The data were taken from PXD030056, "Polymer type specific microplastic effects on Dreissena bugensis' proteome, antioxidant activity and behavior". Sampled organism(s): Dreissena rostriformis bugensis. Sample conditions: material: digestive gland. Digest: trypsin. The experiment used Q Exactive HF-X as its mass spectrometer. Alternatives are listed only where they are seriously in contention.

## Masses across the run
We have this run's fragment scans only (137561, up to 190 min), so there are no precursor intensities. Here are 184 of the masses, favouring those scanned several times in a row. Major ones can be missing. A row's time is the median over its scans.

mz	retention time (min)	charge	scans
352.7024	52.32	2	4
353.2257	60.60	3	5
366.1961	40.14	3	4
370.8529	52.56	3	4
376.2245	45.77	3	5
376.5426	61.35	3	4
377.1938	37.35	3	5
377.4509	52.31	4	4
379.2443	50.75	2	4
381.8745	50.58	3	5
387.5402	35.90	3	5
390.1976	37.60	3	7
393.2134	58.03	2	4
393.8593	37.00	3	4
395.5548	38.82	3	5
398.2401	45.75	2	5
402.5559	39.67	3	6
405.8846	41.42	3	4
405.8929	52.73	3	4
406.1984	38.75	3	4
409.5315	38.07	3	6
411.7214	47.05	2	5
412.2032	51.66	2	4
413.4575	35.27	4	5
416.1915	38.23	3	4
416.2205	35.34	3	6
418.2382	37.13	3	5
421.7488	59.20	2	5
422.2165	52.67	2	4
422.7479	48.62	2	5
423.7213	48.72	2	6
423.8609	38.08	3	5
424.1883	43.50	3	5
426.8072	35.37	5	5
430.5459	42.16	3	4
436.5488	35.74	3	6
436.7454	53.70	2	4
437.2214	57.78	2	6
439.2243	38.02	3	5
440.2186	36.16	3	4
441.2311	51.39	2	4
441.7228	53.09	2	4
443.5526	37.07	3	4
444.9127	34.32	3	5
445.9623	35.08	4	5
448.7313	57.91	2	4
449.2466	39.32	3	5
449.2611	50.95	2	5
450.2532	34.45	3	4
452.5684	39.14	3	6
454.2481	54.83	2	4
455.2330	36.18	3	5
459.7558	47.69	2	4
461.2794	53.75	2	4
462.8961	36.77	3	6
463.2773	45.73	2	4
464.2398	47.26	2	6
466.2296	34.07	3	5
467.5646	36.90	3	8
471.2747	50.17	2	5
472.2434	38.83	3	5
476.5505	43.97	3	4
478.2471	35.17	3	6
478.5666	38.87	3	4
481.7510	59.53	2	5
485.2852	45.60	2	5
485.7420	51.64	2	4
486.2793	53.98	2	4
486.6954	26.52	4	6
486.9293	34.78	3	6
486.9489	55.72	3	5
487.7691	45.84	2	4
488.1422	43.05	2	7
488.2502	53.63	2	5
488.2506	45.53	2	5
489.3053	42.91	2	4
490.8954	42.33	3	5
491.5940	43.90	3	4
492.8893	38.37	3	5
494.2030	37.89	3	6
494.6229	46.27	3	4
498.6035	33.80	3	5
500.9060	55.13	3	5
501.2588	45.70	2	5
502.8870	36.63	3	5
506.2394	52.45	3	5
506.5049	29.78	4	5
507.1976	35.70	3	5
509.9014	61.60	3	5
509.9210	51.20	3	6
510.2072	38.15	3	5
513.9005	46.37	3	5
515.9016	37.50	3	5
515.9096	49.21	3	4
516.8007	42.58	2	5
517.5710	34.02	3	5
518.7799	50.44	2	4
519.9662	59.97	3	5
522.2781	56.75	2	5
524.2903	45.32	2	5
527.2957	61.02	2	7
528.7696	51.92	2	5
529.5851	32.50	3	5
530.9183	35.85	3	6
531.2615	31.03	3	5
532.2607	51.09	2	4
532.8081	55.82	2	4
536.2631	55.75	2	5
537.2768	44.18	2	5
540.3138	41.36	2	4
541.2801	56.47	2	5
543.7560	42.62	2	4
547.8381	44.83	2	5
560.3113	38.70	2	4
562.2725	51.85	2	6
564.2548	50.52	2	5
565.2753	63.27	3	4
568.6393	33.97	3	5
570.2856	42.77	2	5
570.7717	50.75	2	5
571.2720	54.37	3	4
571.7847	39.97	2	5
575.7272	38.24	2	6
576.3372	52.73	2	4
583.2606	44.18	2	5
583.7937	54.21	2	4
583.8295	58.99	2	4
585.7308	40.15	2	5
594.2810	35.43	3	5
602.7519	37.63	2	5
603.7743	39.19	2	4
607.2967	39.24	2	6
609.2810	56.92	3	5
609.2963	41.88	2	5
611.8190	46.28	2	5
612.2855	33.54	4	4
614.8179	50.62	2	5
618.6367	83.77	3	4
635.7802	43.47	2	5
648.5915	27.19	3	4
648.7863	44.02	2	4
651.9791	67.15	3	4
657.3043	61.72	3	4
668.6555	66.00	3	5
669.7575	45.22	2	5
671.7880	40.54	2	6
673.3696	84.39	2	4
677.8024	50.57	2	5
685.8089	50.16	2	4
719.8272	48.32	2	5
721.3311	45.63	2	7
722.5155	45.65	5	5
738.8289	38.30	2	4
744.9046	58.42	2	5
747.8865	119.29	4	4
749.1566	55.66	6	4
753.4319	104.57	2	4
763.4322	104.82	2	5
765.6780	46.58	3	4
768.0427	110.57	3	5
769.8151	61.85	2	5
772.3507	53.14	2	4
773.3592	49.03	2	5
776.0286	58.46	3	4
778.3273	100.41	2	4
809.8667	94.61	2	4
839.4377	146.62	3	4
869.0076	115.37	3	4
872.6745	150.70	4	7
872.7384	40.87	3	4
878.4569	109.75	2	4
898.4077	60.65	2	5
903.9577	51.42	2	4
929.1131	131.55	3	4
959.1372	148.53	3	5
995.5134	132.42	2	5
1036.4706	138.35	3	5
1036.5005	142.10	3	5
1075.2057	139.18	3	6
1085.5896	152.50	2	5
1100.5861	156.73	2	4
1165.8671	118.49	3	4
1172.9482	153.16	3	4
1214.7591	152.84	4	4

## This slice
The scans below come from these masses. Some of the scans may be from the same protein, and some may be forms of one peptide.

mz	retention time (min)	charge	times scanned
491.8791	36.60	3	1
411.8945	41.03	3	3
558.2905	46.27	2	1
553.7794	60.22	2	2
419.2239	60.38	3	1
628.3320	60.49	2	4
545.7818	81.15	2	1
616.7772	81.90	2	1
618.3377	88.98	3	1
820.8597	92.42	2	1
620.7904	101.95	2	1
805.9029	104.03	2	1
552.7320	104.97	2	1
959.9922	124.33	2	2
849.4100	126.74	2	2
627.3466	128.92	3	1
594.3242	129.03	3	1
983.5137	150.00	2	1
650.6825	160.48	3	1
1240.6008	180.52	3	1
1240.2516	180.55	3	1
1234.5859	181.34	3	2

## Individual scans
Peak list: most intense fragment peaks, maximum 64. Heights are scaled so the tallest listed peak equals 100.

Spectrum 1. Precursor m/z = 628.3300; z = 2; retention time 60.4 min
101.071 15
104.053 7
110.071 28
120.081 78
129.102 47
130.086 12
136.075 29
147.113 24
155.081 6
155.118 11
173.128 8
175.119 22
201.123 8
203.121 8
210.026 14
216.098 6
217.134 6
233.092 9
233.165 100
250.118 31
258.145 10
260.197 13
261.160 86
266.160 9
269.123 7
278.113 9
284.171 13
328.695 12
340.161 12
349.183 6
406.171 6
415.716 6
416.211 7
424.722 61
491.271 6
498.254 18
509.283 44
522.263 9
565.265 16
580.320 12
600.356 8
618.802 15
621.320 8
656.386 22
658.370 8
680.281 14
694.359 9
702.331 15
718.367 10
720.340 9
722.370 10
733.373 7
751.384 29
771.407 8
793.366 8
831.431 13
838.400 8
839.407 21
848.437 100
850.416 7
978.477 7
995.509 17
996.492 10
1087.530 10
Call: IFFPGNAPQHK [0.99]
Protein: Microtubule-associated protein futsch (DPMN_103399, A0A9D4H9P8, Dreissena polymorpha)
Annotation:
m/z 147.11: y1
m/z 284.17: y2
m/z 509.28: y4
m/z 580.32: y5
m/z 694.36: y6
m/z 751.38: y7
m/z 848.44: y8
m/z 424.72: y8++
m/z 995.51: y9
m/z 498.25: y9++
m/z 261.16: b2
m/z 129.10: y1-H2O
m/z 130.09: y1-NH3
m/z 266.16: y2-H2O
m/z 491.27: y4-H2O
m/z 416.21: y8-NH3++
m/z 978.48: y9-NH3
m/z 233.17: a2
m/z 155.08: PG internal
m/z 269.12: PGN internal
m/z 340.16: PGNA internal
m/z 101.07: immonium Q
m/z 110.07: immonium H
m/z 120.08: immonium F

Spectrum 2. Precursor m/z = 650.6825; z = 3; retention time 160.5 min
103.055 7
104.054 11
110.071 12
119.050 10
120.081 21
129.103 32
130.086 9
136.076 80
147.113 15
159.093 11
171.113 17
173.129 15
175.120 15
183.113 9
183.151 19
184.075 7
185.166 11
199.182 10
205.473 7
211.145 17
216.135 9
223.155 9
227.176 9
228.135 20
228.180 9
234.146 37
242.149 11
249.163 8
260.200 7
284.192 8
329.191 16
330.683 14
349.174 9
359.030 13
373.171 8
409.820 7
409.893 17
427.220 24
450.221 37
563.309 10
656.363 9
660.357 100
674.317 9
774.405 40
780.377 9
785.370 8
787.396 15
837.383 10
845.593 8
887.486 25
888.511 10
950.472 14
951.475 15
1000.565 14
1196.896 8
Call: IGIGSLDMYILNPITDSK [0.99]
Protein: Microtubule-associated protein futsch (DPMN_103399, A0A9D4H9P8, Dreissena polymorpha)
Annotation:
m/z 147.11: y1
m/z 234.15: y2
m/z 349.17: y3
m/z 450.22: y4
m/z 563.31: y5
m/z 660.36: y6
m/z 330.68: y6++
m/z 774.41: y7
m/z 887.49: y8
m/z 1000.57: y9
m/z 171.11: b2
m/z 656.36: b7
m/z 787.40: b8
m/z 950.47: b9
m/z 129.10: y1-H2O
m/z 130.09: y1-NH3
m/z 216.14: y2-H2O
m/z 183.15: PI-CO internal
m/z 199.18: IL-CO internal
m/z 211.15: PI internal
m/z 227.18: IL internal
m/z 228.14: LN internal
m/z 373.17: GSLD internal
m/z 427.22: PITD internal
m/z 104.05: immonium M
m/z 136.08: immonium Y
m/z 951.48: b9 isotope

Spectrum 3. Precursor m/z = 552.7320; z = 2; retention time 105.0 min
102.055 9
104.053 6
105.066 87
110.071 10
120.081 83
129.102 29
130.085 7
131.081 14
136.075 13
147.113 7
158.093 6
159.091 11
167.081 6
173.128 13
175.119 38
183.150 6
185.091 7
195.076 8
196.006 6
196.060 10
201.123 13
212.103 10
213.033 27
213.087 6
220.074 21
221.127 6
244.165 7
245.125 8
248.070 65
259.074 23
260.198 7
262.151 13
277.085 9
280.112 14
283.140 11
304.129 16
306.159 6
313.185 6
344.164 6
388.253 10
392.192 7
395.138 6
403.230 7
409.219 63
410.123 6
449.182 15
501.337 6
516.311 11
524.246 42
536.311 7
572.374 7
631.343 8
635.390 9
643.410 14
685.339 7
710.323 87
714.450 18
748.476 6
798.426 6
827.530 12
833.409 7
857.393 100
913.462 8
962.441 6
Call: SC(cam)FWDFSR [0.99]
Protein: Microtubule-associated protein futsch (DPMN_103399, A0A9D4H9P8, Dreissena polymorpha)
Annotation:
m/z 175.12: y1
m/z 262.15: y2
m/z 409.22: y3
m/z 524.25: y4
m/z 710.32: y5
m/z 857.39: y6
m/z 248.07: b2
m/z 395.14: b3
m/z 158.09: y1-NH3
m/z 245.13: y2-NH3
m/z 392.19: y3-NH3
m/z 220.07: a2
m/z 449.18: FWD internal
m/z 120.08: immonium F
m/z 159.09: immonium W

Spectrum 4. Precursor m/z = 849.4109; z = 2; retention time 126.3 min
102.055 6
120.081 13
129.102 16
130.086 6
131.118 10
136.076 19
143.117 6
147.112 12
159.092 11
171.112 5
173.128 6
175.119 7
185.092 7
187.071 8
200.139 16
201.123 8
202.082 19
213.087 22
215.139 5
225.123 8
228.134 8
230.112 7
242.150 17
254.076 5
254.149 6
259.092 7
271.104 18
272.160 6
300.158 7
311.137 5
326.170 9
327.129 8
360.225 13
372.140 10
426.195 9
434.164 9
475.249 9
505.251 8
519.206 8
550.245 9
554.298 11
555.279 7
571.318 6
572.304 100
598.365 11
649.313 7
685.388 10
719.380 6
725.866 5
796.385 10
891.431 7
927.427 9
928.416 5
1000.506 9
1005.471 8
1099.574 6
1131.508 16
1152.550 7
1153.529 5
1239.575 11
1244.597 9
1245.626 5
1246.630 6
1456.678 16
Call: IQPDIGFMFVNSSDK [0.99]
Protein: Microtubule-associated protein futsch (DPMN_103399, A0A9D4H9P8, Dreissena polymorpha)
Annotation:
m/z 147.11: y1
m/z 550.25: y5
m/z 649.31: y6
m/z 796.39: y7
m/z 927.43: y8
m/z 1131.51: y10
m/z 1244.60: y11
m/z 1456.68: y13
m/z 242.15: b2
m/z 129.10: y1-H2O
m/z 130.09: y1-NH3
m/z 225.12: b2-NH3
m/z 120.08: immonium F

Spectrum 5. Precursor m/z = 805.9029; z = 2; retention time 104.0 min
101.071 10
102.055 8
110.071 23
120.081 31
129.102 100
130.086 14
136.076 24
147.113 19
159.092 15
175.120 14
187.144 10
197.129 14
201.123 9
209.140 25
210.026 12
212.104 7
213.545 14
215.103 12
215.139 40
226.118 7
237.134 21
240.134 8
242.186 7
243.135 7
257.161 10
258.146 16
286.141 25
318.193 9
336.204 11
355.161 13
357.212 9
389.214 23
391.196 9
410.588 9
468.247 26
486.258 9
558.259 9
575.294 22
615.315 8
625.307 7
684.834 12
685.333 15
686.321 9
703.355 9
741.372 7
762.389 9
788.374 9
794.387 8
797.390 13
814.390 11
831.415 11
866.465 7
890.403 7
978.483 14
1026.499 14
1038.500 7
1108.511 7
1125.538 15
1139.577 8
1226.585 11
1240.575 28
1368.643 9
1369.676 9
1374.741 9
Call: ELKDFFQQWNQK [0.99]
Protein: Microtubule-associated protein futsch (DPMN_103399, A0A9D4H9P8, Dreissena polymorpha)
Annotation:
m/z 147.11: y1
m/z 389.21: y3
m/z 575.29: y4
m/z 703.36: y5
m/z 831.42: y6
m/z 978.48: y7
m/z 1125.54: y8
m/z 1240.58: y9
m/z 1368.64: y10
m/z 684.83: y10++
m/z 741.37: y11++
m/z 243.14: b2
m/z 486.26: b4
m/z 129.10: y1-H2O
m/z 130.09: y1-NH3
m/z 257.16: y2-H2O
m/z 258.15: y2-NH3
m/z 558.26: y4-NH3
m/z 686.32: y5-NH3
m/z 814.39: y6-NH3
m/z 1108.51: y8-NH3
m/z 468.25: b4-H2O
m/z 615.32: b5-H2O
m/z 762.39: b6-H2O
m/z 102.06: a1
m/z 215.14: a2
m/z 797.39: precursor-NH3++
m/z 242.19: LK internal
m/z 357.21: LKD internal
m/z 391.20: KDF internal
m/z 101.07: immonium Q
m/z 120.08: immonium F
m/z 159.09: immonium W
m/z 685.33: y10++ isotope

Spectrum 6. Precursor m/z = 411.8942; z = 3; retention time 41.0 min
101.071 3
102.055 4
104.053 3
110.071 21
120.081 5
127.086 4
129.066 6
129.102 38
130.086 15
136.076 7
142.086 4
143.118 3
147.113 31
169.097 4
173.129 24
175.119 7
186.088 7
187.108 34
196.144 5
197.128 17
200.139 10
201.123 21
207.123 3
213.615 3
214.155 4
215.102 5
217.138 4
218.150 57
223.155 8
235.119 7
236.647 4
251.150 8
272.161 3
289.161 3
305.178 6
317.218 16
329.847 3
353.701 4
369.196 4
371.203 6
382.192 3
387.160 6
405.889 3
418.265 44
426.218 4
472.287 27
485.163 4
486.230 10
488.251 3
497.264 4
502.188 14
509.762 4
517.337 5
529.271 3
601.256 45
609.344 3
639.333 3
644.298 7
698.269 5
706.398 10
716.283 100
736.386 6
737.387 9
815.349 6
Call: QIGQTPHPVTR [0.90]
Protein: Microtubule-associated protein futsch (DPMN_103399, A0A9D4H9P8, Dreissena polymorpha)
Annotation:
m/z 175.12: y1
m/z 472.29: y4
m/z 236.65: y4++
m/z 609.34: y5
m/z 305.18: y5++
m/z 706.40: y6
m/z 353.70: y6++
m/z 488.25: y9-NH3++
m/z 101.07: a1
m/z 214.16: a2
m/z 405.89: precursor-H2O+++
m/z 110.07: immonium H

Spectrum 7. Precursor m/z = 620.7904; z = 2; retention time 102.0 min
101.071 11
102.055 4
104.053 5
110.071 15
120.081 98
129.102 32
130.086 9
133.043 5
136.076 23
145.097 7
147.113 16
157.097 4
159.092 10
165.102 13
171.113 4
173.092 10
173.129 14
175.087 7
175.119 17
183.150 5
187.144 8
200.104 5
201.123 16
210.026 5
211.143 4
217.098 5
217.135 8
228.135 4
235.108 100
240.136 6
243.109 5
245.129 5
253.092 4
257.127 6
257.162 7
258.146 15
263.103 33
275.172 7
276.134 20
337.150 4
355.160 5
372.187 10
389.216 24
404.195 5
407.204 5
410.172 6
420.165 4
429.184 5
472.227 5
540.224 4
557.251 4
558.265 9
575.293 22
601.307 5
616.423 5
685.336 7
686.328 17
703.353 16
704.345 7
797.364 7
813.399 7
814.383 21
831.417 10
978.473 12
Against scan 5, this peptide measures about 370.23 Da lighter. Recurring here: that scan's y1, y3, y4, y5, y6 and y7.
Call: DFFQQWNQK [0.99]
Protein: Microtubule-associated protein futsch (DPMN_103399, A0A9D4H9P8, Dreissena polymorpha)
Annotation:
m/z 147.11: y1
m/z 275.17: y2
m/z 389.22: y3
m/z 575.29: y4
m/z 703.35: y5
m/z 831.42: y6
m/z 978.47: y7
m/z 263.10: b2
m/z 410.17: b3
m/z 129.10: y1-H2O
m/z 130.09: y1-NH3
m/z 257.16: y2-H2O
m/z 258.15: y2-NH3
m/z 372.19: y3-NH3
m/z 558.27: y4-NH3
m/z 686.33: y5-NH3
m/z 814.38: y6-NH3
m/z 235.11: a2
m/z 243.11: NQ internal
m/z 257.13: QQ internal
m/z 276.13: FQ internal
m/z 404.20: FQQ internal
m/z 557.25: QQWN internal
m/z 101.07: immonium Q
m/z 120.08: immonium F
m/z 159.09: immonium W

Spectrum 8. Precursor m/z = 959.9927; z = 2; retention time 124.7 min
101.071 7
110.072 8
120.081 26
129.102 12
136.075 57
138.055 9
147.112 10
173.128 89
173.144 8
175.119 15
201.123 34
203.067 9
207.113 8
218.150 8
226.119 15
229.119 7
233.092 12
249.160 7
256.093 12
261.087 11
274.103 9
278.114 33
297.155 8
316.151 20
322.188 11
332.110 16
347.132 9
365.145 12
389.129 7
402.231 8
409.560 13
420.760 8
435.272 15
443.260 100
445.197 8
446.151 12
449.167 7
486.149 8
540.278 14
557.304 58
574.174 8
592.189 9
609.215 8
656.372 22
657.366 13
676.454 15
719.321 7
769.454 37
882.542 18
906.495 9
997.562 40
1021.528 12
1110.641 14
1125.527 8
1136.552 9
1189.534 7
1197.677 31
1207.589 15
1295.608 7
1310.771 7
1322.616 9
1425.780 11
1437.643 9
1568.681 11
Call: unidentified

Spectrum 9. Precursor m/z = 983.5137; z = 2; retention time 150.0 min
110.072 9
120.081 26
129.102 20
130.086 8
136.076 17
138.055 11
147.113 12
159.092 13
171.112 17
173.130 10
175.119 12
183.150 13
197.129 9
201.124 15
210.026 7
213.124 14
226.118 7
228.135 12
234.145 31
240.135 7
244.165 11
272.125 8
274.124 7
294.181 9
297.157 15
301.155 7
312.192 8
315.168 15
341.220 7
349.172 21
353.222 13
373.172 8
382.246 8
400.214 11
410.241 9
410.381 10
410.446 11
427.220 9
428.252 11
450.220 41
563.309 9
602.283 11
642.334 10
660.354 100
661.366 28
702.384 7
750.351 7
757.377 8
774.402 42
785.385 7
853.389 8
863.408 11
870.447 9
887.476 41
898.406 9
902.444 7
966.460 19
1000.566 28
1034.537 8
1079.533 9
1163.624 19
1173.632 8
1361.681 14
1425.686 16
Relative to scan 2, the neutral mass is about 15.99 Da heavier. Recurring here: scan 2's y2, y3, y4, y5, y6, y7, y8 and y9. Shifted by that mass: scan 2's b9 to 966.46.
Call: IGIGSLDM(ox)YILNPITDSK [0.99]
Protein: Microtubule-associated protein futsch (DPMN_103399, A0A9D4H9P8, Dreissena polymorpha)
Annotation:
m/z 147.11: y1
m/z 234.15: y2
m/z 349.17: y3
m/z 450.22: y4
m/z 563.31: y5
m/z 660.35: y6
m/z 774.40: y7
m/z 887.48: y8
m/z 1000.57: y9
m/z 1163.62: y10
m/z 1425.69: y12
m/z 171.11: b2
m/z 341.22: b4
m/z 428.25: b5
m/z 966.46: b9
m/z 1079.53: b10
m/z 129.10: y1-H2O
m/z 130.09: y1-NH3
m/z 642.33: y6-H2O
m/z 757.38: y7-NH3
m/z 870.45: y8-NH3
m/z 410.24: b5-H2O
m/z 785.39: b8-H2O
m/z 173.13: SL-CO internal
m/z 201.12: SL internal
m/z 228.14: LN internal
m/z 294.18: PIT-H2O internal
m/z 312.19: PIT internal
m/z 315.17: GIGS internal
m/z 373.17: GSLD internal
m/z 427.22: PITD internal
m/z 136.08: immonium Y

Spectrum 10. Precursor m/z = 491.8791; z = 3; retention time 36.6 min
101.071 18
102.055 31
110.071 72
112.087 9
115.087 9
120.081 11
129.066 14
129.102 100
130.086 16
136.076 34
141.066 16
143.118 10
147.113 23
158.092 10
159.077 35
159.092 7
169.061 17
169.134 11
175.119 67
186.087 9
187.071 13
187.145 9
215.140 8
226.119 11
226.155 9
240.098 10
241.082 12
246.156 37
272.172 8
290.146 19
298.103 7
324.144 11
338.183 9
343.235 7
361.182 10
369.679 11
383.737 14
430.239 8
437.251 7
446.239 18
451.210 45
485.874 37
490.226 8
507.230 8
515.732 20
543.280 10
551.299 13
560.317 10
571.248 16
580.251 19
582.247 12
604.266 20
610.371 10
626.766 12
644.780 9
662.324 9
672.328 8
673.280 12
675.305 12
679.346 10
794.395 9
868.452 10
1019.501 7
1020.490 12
Call: QGEEEYRYEDR [0.99]
Protein: Microtubule-associated protein futsch (DPMN_103399, A0A9D4H9P8, Dreissena polymorpha)
Annotation:
m/z 175.12: y1
m/z 290.15: y2
m/z 582.25: y4
m/z 369.68: y5++
m/z 451.21: y6++
m/z 515.73: y7++
m/z 580.25: y8++
m/z 644.78: y9++
m/z 673.28: y10++
m/z 186.09: b2
m/z 571.25: y8-H2O++
m/z 169.06: b2-NH3
m/z 298.10: b3-NH3
m/z 101.07: a1
m/z 158.09: a2
m/z 485.87: precursor-H2O+++
m/z 102.06: immonium E
m/z 112.09: immonium R-NH3
m/z 136.08: immonium Y
Probable second peptide in the scan: DADKLEQANEDAR, 3+, precursor 492.23. Ions: b2 187.07, y2 246.16, y3 361.18, y4 490.23, y5 604.27, y6 675.31

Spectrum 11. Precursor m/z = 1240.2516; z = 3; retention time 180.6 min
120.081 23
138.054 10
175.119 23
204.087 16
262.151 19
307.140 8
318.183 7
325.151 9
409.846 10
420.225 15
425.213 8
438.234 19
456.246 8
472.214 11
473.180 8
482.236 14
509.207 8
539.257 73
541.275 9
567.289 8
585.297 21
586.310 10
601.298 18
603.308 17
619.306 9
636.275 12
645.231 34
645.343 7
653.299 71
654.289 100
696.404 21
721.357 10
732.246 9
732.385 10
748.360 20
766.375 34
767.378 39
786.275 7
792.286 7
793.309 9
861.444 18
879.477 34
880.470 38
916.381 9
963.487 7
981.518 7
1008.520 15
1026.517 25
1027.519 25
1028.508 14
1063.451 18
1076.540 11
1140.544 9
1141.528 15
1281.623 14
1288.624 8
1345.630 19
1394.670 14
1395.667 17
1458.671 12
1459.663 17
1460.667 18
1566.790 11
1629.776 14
Call: FSGPTLYIFPSC(cam)QGDSALFGINGFNM(ox)LIN(deam)GGYSR at M+1 [0.90]
Protein: Microtubule-associated protein futsch (DPMN_103399, A0A9D4H9P8, Dreissena polymorpha)
Annotation:
m/z 175.12: y1
m/z 262.15: y2
m/z 425.21: y3
m/z 482.24: y4
m/z 539.26: y5
m/z 654.29: y6
m/z 767.38: y7
m/z 880.47: y8
m/z 1141.53: y10
m/z 1288.62: y11
m/z 1345.63: y12
m/z 1459.66: y13
m/z 1629.78: y15
m/z 603.31: b6
m/z 766.38: b7
m/z 879.48: b8
m/z 1026.52: b9
m/z 636.28: y6-H2O
m/z 963.49: y9-CH4SO
m/z 1281.62: y12-CH4SO
m/z 1395.67: y13-CH4SO
m/z 472.21: b5-H2O
m/z 585.30: b6-H2O
m/z 748.36: b7-H2O
m/z 861.44: b8-H2O
m/z 1008.52: b9-H2O
m/z 318.18: LFG internal
m/z 473.18: PSC(cam)Q internal
m/z 645.23: PSC(cam)QGD internal
m/z 120.08: immonium F
m/z 1027.52: b9 isotope
m/z 1460.67: y13 isotope

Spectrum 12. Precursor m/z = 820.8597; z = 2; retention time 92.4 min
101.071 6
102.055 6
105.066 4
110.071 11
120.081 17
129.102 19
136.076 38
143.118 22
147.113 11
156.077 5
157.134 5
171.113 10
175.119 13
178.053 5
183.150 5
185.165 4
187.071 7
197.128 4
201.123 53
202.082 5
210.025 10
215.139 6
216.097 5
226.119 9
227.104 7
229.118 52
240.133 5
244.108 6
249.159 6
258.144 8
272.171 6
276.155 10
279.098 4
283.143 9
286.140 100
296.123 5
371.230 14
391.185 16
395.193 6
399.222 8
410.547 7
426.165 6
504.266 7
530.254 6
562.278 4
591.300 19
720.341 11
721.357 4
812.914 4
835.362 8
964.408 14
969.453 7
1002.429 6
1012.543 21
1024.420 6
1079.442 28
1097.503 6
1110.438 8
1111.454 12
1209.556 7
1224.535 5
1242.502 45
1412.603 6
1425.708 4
Call: no reliable match

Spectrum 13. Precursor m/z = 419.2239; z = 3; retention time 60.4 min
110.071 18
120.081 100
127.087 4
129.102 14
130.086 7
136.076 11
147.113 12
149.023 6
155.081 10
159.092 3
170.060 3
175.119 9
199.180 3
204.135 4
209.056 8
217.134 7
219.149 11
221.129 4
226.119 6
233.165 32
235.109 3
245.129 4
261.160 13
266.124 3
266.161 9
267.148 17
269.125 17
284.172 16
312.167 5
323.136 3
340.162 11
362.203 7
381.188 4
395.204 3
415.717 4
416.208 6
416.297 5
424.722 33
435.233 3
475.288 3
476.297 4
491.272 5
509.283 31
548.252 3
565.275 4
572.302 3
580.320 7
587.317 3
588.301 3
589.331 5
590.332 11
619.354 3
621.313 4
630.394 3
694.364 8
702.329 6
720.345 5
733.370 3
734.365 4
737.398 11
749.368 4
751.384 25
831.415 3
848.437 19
Same neutral mass as scan 1, in a different charge state and at about the same time. Shared peaks include that scan's y1, y2, y4, y5, y6, y7, y8 and y8++.
Call: IFFPGNAPQHK [0.99]
Protein: Microtubule-associated protein futsch (DPMN_103399, A0A9D4H9P8, Dreissena polymorpha)
Annotation:
m/z 147.11: y1
m/z 284.17: y2
m/z 509.28: y4
m/z 580.32: y5
m/z 694.36: y6
m/z 751.38: y7
m/z 848.44: y8
m/z 424.72: y8++
m/z 261.16: b2
m/z 129.10: y1-H2O
m/z 130.09: y1-NH3
m/z 266.16: y2-H2O
m/z 267.15: y2-NH3
m/z 395.20: y3-NH3
m/z 491.27: y4-H2O
m/z 831.42: y8-NH3
m/z 416.21: y8-NH3++
m/z 233.17: a2
m/z 127.09: PG-CO internal
m/z 155.08: PG internal
m/z 217.13: FP-CO internal
m/z 226.12: PQ internal
m/z 245.13: FP internal
m/z 266.12: QH internal
m/z 269.13: PGN internal
m/z 340.16: PGNA internal
m/z 565.28: PGNAPQ internal
m/z 110.07: immonium H
m/z 120.08: immonium F

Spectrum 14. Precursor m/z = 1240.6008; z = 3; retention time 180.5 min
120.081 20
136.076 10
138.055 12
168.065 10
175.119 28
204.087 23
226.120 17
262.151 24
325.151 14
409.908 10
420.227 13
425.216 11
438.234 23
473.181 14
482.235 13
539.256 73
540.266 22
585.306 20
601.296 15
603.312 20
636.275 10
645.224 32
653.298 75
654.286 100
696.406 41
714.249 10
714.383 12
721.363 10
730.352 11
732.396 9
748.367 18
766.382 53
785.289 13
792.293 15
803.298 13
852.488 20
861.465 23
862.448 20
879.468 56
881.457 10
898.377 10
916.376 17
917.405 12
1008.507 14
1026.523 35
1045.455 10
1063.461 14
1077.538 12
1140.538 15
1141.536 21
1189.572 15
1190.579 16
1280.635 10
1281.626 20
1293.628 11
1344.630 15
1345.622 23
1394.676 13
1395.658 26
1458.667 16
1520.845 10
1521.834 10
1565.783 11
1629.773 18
Call: FSGPTLYIFPSC(cam)QGDSALFGINGFNM(ox)LINGGYSR at M+3 [0.55]; alternatively FSGPTLYIFPSC(cam)QGDSALFGIN(deam)GFNM(ox)LINGGYSR at M+2 [0.25]
Either deamidation, or the instrument picked a heavier isotope.
Protein: Microtubule-associated protein futsch (DPMN_103399, A0A9D4H9P8, Dreissena polymorpha)
Annotation (first sequence):
m/z 175.12: y1
m/z 262.15: y2
m/z 425.22: y3
m/z 482.24: y4
m/z 539.26: y5
m/z 653.30: y6
m/z 1140.54: y10
m/z 1344.63: y12
m/z 1458.67: y13
m/z 603.31: b6
m/z 766.38: b7
m/z 879.47: b8
m/z 1026.52: b9
m/z 636.28: y6-NH3
m/z 862.45: y8-NH3
m/z 1280.64: y12-CH4SO
m/z 1394.68: y13-CH4SO
m/z 585.31: b6-H2O
m/z 748.37: b7-H2O
m/z 861.47: b8-H2O
m/z 1008.51: b9-H2O
m/z 473.18: PSC(cam)Q internal
m/z 645.22: PSC(cam)QGD internal
m/z 120.08: immonium F
m/z 136.08: immonium Y
m/z 1141.54: y10 isotope

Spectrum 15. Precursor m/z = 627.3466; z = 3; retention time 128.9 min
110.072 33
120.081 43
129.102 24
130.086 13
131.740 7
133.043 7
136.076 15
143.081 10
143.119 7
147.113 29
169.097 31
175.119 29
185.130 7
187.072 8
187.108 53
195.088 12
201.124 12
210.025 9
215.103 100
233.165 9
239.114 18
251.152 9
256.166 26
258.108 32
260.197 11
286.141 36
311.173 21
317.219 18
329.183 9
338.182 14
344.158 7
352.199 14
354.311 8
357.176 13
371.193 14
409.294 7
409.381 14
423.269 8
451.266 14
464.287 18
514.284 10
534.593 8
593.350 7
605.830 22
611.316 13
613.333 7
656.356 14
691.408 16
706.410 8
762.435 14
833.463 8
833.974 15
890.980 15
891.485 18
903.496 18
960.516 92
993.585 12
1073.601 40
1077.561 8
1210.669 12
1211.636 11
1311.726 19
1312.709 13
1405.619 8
Call: VDAALVTHLGPDNLFGLK [0.99]
Protein: Microtubule-associated protein futsch (DPMN_103399, A0A9D4H9P8, Dreissena polymorpha)
Annotation:
m/z 147.11: y1
m/z 260.20: y2
m/z 317.22: y3
m/z 464.29: y4
m/z 691.41: y6
m/z 903.50: y8
m/z 960.52: y9
m/z 1073.60: y10
m/z 1210.67: y11
m/z 605.83: y11++
m/z 1311.73: y12
m/z 656.36: y12++
m/z 762.44: y14++
m/z 833.46: y16++
m/z 890.98: y17++
m/z 215.10: b2
m/z 286.14: b3
m/z 357.18: b4
m/z 129.10: y1-H2O
m/z 130.09: y1-NH3
m/z 187.11: a2
m/z 329.18: a4
m/z 143.08: AA internal
m/z 185.13: AL internal
m/z 187.07: DA internal
m/z 201.12: VT internal
m/z 239.11: TH internal
m/z 251.15: HL internal
m/z 256.17: AAL internal
m/z 258.11: DAA internal
m/z 338.18: VTH internal
m/z 352.20: THL internal
m/z 371.19: DAAL internal
m/z 451.27: LVTH internal
m/z 110.07: immonium H
m/z 120.08: immonium F
m/z 891.49: y17++ isotope

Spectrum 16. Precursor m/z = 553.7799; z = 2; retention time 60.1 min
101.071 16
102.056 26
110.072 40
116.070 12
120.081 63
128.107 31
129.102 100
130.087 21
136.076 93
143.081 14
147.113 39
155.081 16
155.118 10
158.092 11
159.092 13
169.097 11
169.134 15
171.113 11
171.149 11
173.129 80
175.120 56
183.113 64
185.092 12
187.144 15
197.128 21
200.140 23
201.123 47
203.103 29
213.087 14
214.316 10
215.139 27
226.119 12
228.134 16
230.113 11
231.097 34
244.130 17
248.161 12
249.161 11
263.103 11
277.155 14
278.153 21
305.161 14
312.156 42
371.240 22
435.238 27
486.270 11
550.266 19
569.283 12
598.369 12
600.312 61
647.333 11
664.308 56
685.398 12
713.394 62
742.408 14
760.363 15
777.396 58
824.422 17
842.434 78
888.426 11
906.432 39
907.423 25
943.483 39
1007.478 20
Call: VTELNDLM(ox)R [0.99]
Protein: Microtubule-associated protein futsch (DPMN_103399, A0A9D4H9P8, Dreissena polymorpha)
Annotation:
m/z 175.12: y1
m/z 435.24: y3
m/z 550.27: y4
m/z 664.31: y5
m/z 777.40: y6
m/z 906.43: y7
m/z 1007.48: y8
m/z 201.12: b2
m/z 158.09: y1-NH3
m/z 371.24: y3-CH4SO
m/z 486.27: y4-CH4SO
m/z 600.31: y5-CH4SO
m/z 713.39: y6-CH4SO
m/z 760.36: y6-NH3
m/z 842.43: y7-CH4SO
m/z 888.43: y7-H2O
m/z 943.48: y8-CH4SO
m/z 183.11: b2-H2O
m/z 312.16: b3-H2O
m/z 173.13: a2
m/z 102.06: immonium E

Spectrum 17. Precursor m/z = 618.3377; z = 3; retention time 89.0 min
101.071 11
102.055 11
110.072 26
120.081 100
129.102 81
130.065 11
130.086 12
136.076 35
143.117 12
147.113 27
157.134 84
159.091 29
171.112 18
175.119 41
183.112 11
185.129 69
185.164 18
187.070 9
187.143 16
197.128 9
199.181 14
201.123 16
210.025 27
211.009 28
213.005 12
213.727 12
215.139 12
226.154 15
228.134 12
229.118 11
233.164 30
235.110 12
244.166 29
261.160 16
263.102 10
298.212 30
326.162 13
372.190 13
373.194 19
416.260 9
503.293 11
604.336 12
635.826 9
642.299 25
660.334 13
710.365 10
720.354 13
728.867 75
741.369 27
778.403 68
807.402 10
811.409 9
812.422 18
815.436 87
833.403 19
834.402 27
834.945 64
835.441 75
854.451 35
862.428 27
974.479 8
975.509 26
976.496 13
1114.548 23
Call: ALLVWRPSDPNTNITR [0.99]
Protein: Microtubule-associated protein futsch (DPMN_103399, A0A9D4H9P8, Dreissena polymorpha)
Annotation:
m/z 175.12: y1
m/z 503.29: y4
m/z 604.34: y5
m/z 815.44: y7
m/z 1114.55: y10
m/z 635.83: y11++
m/z 728.87: y12++
m/z 778.40: y13++
m/z 834.95: y14++
m/z 185.13: b2
m/z 298.21: b3
m/z 720.35: y12-NH3++
m/z 157.13: a2
m/z 159.09: immonium W
m/z 835.44: y14++ isotope

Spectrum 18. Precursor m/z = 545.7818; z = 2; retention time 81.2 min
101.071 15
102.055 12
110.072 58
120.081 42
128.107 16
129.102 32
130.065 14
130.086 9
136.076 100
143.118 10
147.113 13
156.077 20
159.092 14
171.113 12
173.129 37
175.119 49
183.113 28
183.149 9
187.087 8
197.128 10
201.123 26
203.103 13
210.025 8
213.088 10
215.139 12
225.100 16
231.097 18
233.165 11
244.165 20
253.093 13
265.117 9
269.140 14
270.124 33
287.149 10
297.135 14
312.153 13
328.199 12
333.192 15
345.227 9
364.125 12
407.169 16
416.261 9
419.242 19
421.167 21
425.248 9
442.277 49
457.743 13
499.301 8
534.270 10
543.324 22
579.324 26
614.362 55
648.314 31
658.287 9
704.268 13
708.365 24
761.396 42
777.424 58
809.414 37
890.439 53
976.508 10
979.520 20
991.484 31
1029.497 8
Relative to scan 16, the neutral mass is about 16.00 Da lighter. The peaks in common include that scan's b2 and y1. Shifted by that mass: scan 16's y3 to 419.24, y4 to 534.27, y5 to 648.31, y6 to 761.40, y7 to 890.44.
Call: VTELNDLMR [0.99]
Protein: Microtubule-associated protein futsch (DPMN_103399, A0A9D4H9P8, Dreissena polymorpha)
Annotation:
m/z 175.12: y1
m/z 419.24: y3
m/z 534.27: y4
m/z 648.31: y5
m/z 761.40: y6
m/z 890.44: y7
m/z 991.48: y8
m/z 201.12: b2
m/z 183.11: b2-H2O
m/z 312.15: b3-H2O
m/z 173.13: a2
m/z 102.06: immonium E

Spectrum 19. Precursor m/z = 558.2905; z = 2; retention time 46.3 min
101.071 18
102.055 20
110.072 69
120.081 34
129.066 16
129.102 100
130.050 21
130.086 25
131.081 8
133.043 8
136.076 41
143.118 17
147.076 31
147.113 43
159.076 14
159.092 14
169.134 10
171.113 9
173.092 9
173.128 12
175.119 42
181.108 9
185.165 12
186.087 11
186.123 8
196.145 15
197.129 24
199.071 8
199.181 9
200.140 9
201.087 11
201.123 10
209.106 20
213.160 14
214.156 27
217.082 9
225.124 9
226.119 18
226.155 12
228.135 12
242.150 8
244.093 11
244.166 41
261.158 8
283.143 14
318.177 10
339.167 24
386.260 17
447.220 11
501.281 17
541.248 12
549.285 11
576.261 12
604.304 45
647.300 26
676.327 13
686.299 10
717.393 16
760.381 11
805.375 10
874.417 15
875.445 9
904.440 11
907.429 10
Call: QINLAEEGNK [0.99]
Protein: Microtubule-associated protein futsch (DPMN_103399, A0A9D4H9P8, Dreissena polymorpha)
Annotation:
m/z 147.11: y1
m/z 261.16: y2
m/z 318.18: y3
m/z 447.22: y4
m/z 576.26: y5
m/z 647.30: y6
m/z 760.38: y7
m/z 874.42: y8
m/z 242.15: b2
m/z 129.10: y1-H2O
m/z 130.09: y1-NH3
m/z 225.12: b2-NH3
m/z 339.17: b3-NH3
m/z 101.07: a1
m/z 214.16: a2
m/z 549.29: precursor-H2O++
m/z 102.06: immonium E

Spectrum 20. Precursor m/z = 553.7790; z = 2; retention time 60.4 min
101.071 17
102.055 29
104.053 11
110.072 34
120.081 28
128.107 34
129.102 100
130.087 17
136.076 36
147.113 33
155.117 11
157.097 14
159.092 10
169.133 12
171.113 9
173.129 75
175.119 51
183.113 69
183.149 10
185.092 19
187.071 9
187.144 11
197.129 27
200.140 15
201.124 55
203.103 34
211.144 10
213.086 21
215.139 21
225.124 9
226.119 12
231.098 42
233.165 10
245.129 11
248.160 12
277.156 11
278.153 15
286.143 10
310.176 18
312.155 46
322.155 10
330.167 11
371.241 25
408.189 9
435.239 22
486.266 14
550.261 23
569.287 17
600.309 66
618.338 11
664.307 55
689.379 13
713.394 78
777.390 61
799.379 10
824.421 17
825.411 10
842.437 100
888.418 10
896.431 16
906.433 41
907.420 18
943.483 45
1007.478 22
The same precursor as scan 16 and at about the same time. Recurring here: scan 16's b2, y1, y3, y4, y5, y6, y7 and y8.
Call: VTELNDLM(ox)R [0.99]
Protein: Microtubule-associated protein futsch (DPMN_103399, A0A9D4H9P8, Dreissena polymorpha)
Annotation:
m/z 175.12: y1
m/z 322.16: y2
m/z 435.24: y3
m/z 550.26: y4
m/z 664.31: y5
m/z 777.39: y6
m/z 906.43: y7
m/z 1007.48: y8
m/z 201.12: b2
m/z 330.17: b3
m/z 371.24: y3-CH4SO
m/z 486.27: y4-CH4SO
m/z 600.31: y5-CH4SO
m/z 713.39: y6-CH4SO
m/z 842.44: y7-CH4SO
m/z 888.42: y7-H2O
m/z 943.48: y8-CH4SO
m/z 183.11: b2-H2O
m/z 312.16: b3-H2O
m/z 173.13: a2
m/z 102.06: immonium E
m/z 104.05: immonium M

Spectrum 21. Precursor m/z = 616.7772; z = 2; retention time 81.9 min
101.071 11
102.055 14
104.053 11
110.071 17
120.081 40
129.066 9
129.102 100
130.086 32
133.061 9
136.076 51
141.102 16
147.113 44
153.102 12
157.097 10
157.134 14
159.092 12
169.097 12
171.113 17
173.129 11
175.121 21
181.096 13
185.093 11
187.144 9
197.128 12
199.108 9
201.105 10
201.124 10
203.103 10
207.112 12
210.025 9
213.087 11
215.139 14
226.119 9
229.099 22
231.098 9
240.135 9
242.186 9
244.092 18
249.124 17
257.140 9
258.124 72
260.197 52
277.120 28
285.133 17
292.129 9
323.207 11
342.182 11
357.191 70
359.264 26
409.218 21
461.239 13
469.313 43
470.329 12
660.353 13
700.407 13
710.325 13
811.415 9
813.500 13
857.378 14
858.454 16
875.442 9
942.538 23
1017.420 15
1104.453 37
Relative to scan 3, this peptide measures about 128.09 Da heavier. Recurring here: scan 3's y1, y3 and y5.
Call: KSC(cam)FWDFSR [0.90]
Protein: Microtubule-associated protein futsch (DPMN_103399, A0A9D4H9P8, Dreissena polymorpha)
Annotation:
m/z 175.12: y1
m/z 409.22: y3
m/z 710.33: y5
m/z 1017.42: y7
m/z 1104.45: y8
m/z 199.11: b2-NH3
m/z 120.08: immonium F
m/z 159.09: immonium W

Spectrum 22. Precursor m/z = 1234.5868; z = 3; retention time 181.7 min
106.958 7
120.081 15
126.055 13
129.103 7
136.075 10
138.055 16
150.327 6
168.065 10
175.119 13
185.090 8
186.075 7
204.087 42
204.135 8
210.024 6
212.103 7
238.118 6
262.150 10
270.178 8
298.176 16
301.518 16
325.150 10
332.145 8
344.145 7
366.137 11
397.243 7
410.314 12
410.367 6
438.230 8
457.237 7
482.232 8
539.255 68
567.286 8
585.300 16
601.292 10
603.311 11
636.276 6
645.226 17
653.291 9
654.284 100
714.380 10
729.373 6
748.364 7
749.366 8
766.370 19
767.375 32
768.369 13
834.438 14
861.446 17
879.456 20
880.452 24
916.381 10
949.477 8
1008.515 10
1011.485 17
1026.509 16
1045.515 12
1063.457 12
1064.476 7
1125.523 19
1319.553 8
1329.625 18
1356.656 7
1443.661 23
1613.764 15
Call: FSGPTLYIFPSC(cam)QGDSALFGINGFNMLIN(deam)GGYSR [0.90]
Protein: Microtubule-associated protein futsch (DPMN_103399, A0A9D4H9P8, Dreissena polymorpha)
Annotation:
m/z 175.12: y1
m/z 262.15: y2
m/z 482.23: y4
m/z 539.26: y5
m/z 654.28: y6
m/z 767.38: y7
m/z 880.45: y8
m/z 1011.49: y9
m/z 1125.52: y10
m/z 1329.63: y12
m/z 1443.66: y13
m/z 1613.76: y15
m/z 603.31: b6
m/z 766.37: b7
m/z 879.46: b8
m/z 1026.51: b9
m/z 636.28: y6-H2O
m/z 749.37: y7-H2O
m/z 585.30: b6-H2O
m/z 748.36: b7-H2O
m/z 861.45: b8-H2O
m/z 1008.52: b9-H2O
m/z 185.09: PS internal
m/z 645.23: PSC(cam)QGD internal
m/z 120.08: immonium F
m/z 136.08: immonium Y

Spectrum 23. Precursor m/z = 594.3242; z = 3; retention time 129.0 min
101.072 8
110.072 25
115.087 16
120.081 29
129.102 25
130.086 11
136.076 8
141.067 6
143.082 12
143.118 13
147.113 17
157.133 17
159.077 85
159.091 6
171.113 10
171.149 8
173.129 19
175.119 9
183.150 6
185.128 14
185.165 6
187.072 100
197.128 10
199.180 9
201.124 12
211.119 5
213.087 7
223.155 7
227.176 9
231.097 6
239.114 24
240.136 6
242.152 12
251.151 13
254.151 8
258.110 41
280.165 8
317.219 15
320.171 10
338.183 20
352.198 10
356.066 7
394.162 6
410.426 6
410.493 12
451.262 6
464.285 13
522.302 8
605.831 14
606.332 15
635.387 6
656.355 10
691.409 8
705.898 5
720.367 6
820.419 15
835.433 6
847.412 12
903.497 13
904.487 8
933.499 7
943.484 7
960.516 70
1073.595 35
Compared with scan 15, this peptide measures about 99.07 Da lighter. The peaks in common include that scan's y3, y4, y6, y8, y9, y10, y11++ and y12++. Moved by the same mass: that scan's b3 to 187.07 (b2 here), b4 to 258.11 (b3 here).
Call: DAALVTHLGPDNLFGLK [0.99]
Protein: Microtubule-associated protein futsch (DPMN_103399, A0A9D4H9P8, Dreissena polymorpha)
Annotation:
m/z 147.11: y1
m/z 317.22: y3
m/z 464.29: y4
m/z 691.41: y6
m/z 903.50: y8
m/z 960.52: y9
m/z 1073.60: y10
m/z 605.83: y11++
m/z 656.36: y12++
m/z 705.90: y13++
m/z 187.07: b2
m/z 258.11: b3
m/z 129.10: y1-H2O
m/z 130.09: y1-NH3
m/z 943.48: y9-NH3
m/z 159.08: a2
m/z 115.09: AA-CO internal
m/z 143.08: AA internal
m/z 143.12: LG-CO internal
m/z 157.13: AL-CO internal
m/z 171.11: LG internal
m/z 173.13: VT-CO internal
m/z 185.13: AL internal
m/z 201.12: VT internal
m/z 211.12: TH-CO internal
m/z 213.09: PD internal
m/z 223.16: HL-CO internal
m/z 239.11: TH internal
m/z 251.15: HL internal
m/z 320.17: VTH-H2O internal
m/z 338.18: VTH internal
m/z 352.20: THL internal
m/z 110.07: immonium H
m/z 120.08: immonium F
m/z 606.33: y11++ isotope

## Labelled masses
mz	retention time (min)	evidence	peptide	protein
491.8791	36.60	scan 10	QGEEEYRYEDR	Microtubule-associated protein futsch (A0A9D4H9P8)
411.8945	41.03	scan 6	QIGQTPHPVTR	Microtubule-associated protein futsch (A0A9D4H9P8)
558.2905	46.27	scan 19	QINLAEEGNK	Microtubule-associated protein futsch (A0A9D4H9P8)
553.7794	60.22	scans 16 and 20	VTELNDLM(ox)R	Microtubule-associated protein futsch (A0A9D4H9P8)
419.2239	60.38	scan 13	IFFPGNAPQHK	Microtubule-associated protein futsch (A0A9D4H9P8)
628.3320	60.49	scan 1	IFFPGNAPQHK	Microtubule-associated protein futsch (A0A9D4H9P8)
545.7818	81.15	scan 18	VTELNDLMR	Microtubule-associated protein futsch (A0A9D4H9P8)
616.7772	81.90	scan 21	KSC(cam)FWDFSR	Microtubule-associated protein futsch (A0A9D4H9P8)
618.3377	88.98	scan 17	ALLVWRPSDPNTNITR	Microtubule-associated protein futsch (A0A9D4H9P8)
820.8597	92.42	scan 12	not assigned	-
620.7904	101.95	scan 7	DFFQQWNQK	Microtubule-associated protein futsch (A0A9D4H9P8)
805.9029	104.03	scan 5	ELKDFFQQWNQK	Microtubule-associated protein futsch (A0A9D4H9P8)
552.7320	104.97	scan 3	SC(cam)FWDFSR	Microtubule-associated protein futsch (A0A9D4H9P8)
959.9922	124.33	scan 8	not assigned	-
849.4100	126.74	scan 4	IQPDIGFMFVNSSDK	Microtubule-associated protein futsch (A0A9D4H9P8)
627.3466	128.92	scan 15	VDAALVTHLGPDNLFGLK	Microtubule-associated protein futsch (A0A9D4H9P8)
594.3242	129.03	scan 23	DAALVTHLGPDNLFGLK	Microtubule-associated protein futsch (A0A9D4H9P8)
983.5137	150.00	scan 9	IGIGSLDM(ox)YILNPITDSK	Microtubule-associated protein futsch (A0A9D4H9P8)
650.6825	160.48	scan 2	IGIGSLDMYILNPITDSK	Microtubule-associated protein futsch (A0A9D4H9P8)
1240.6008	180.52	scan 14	FSGPTLYIFPSC(cam)QGDSALFGINGFNM(ox)LINGGYSR at M+3 (uncertain)	Microtubule-associated protein futsch (A0A9D4H9P8)
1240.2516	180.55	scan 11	FSGPTLYIFPSC(cam)QGDSALFGINGFNM(ox)LIN(deam)GGYSR at M+1	Microtubule-associated protein futsch (A0A9D4H9P8)
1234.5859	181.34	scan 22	FSGPTLYIFPSC(cam)QGDSALFGINGFNMLIN(deam)GGYSR	Microtubule-associated protein futsch (A0A9D4H9P8)

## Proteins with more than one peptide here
- Scans 1, 2, 3, 4, 5, 6, 7, 9, 10, 11, 13, 14, 15, 16, 17, 18, 19, 20, 21, 22 and 23: 15 peptides of Microtubule-associated protein futsch (DPMN_103399, A0A9D4H9P8, Dreissena polymorpha). These scans cover residues 183-191, 201-243, 248-265, 276-290, 306-315, 322-332, 348-377, 397-423 and 692-702 of its 1631 residues.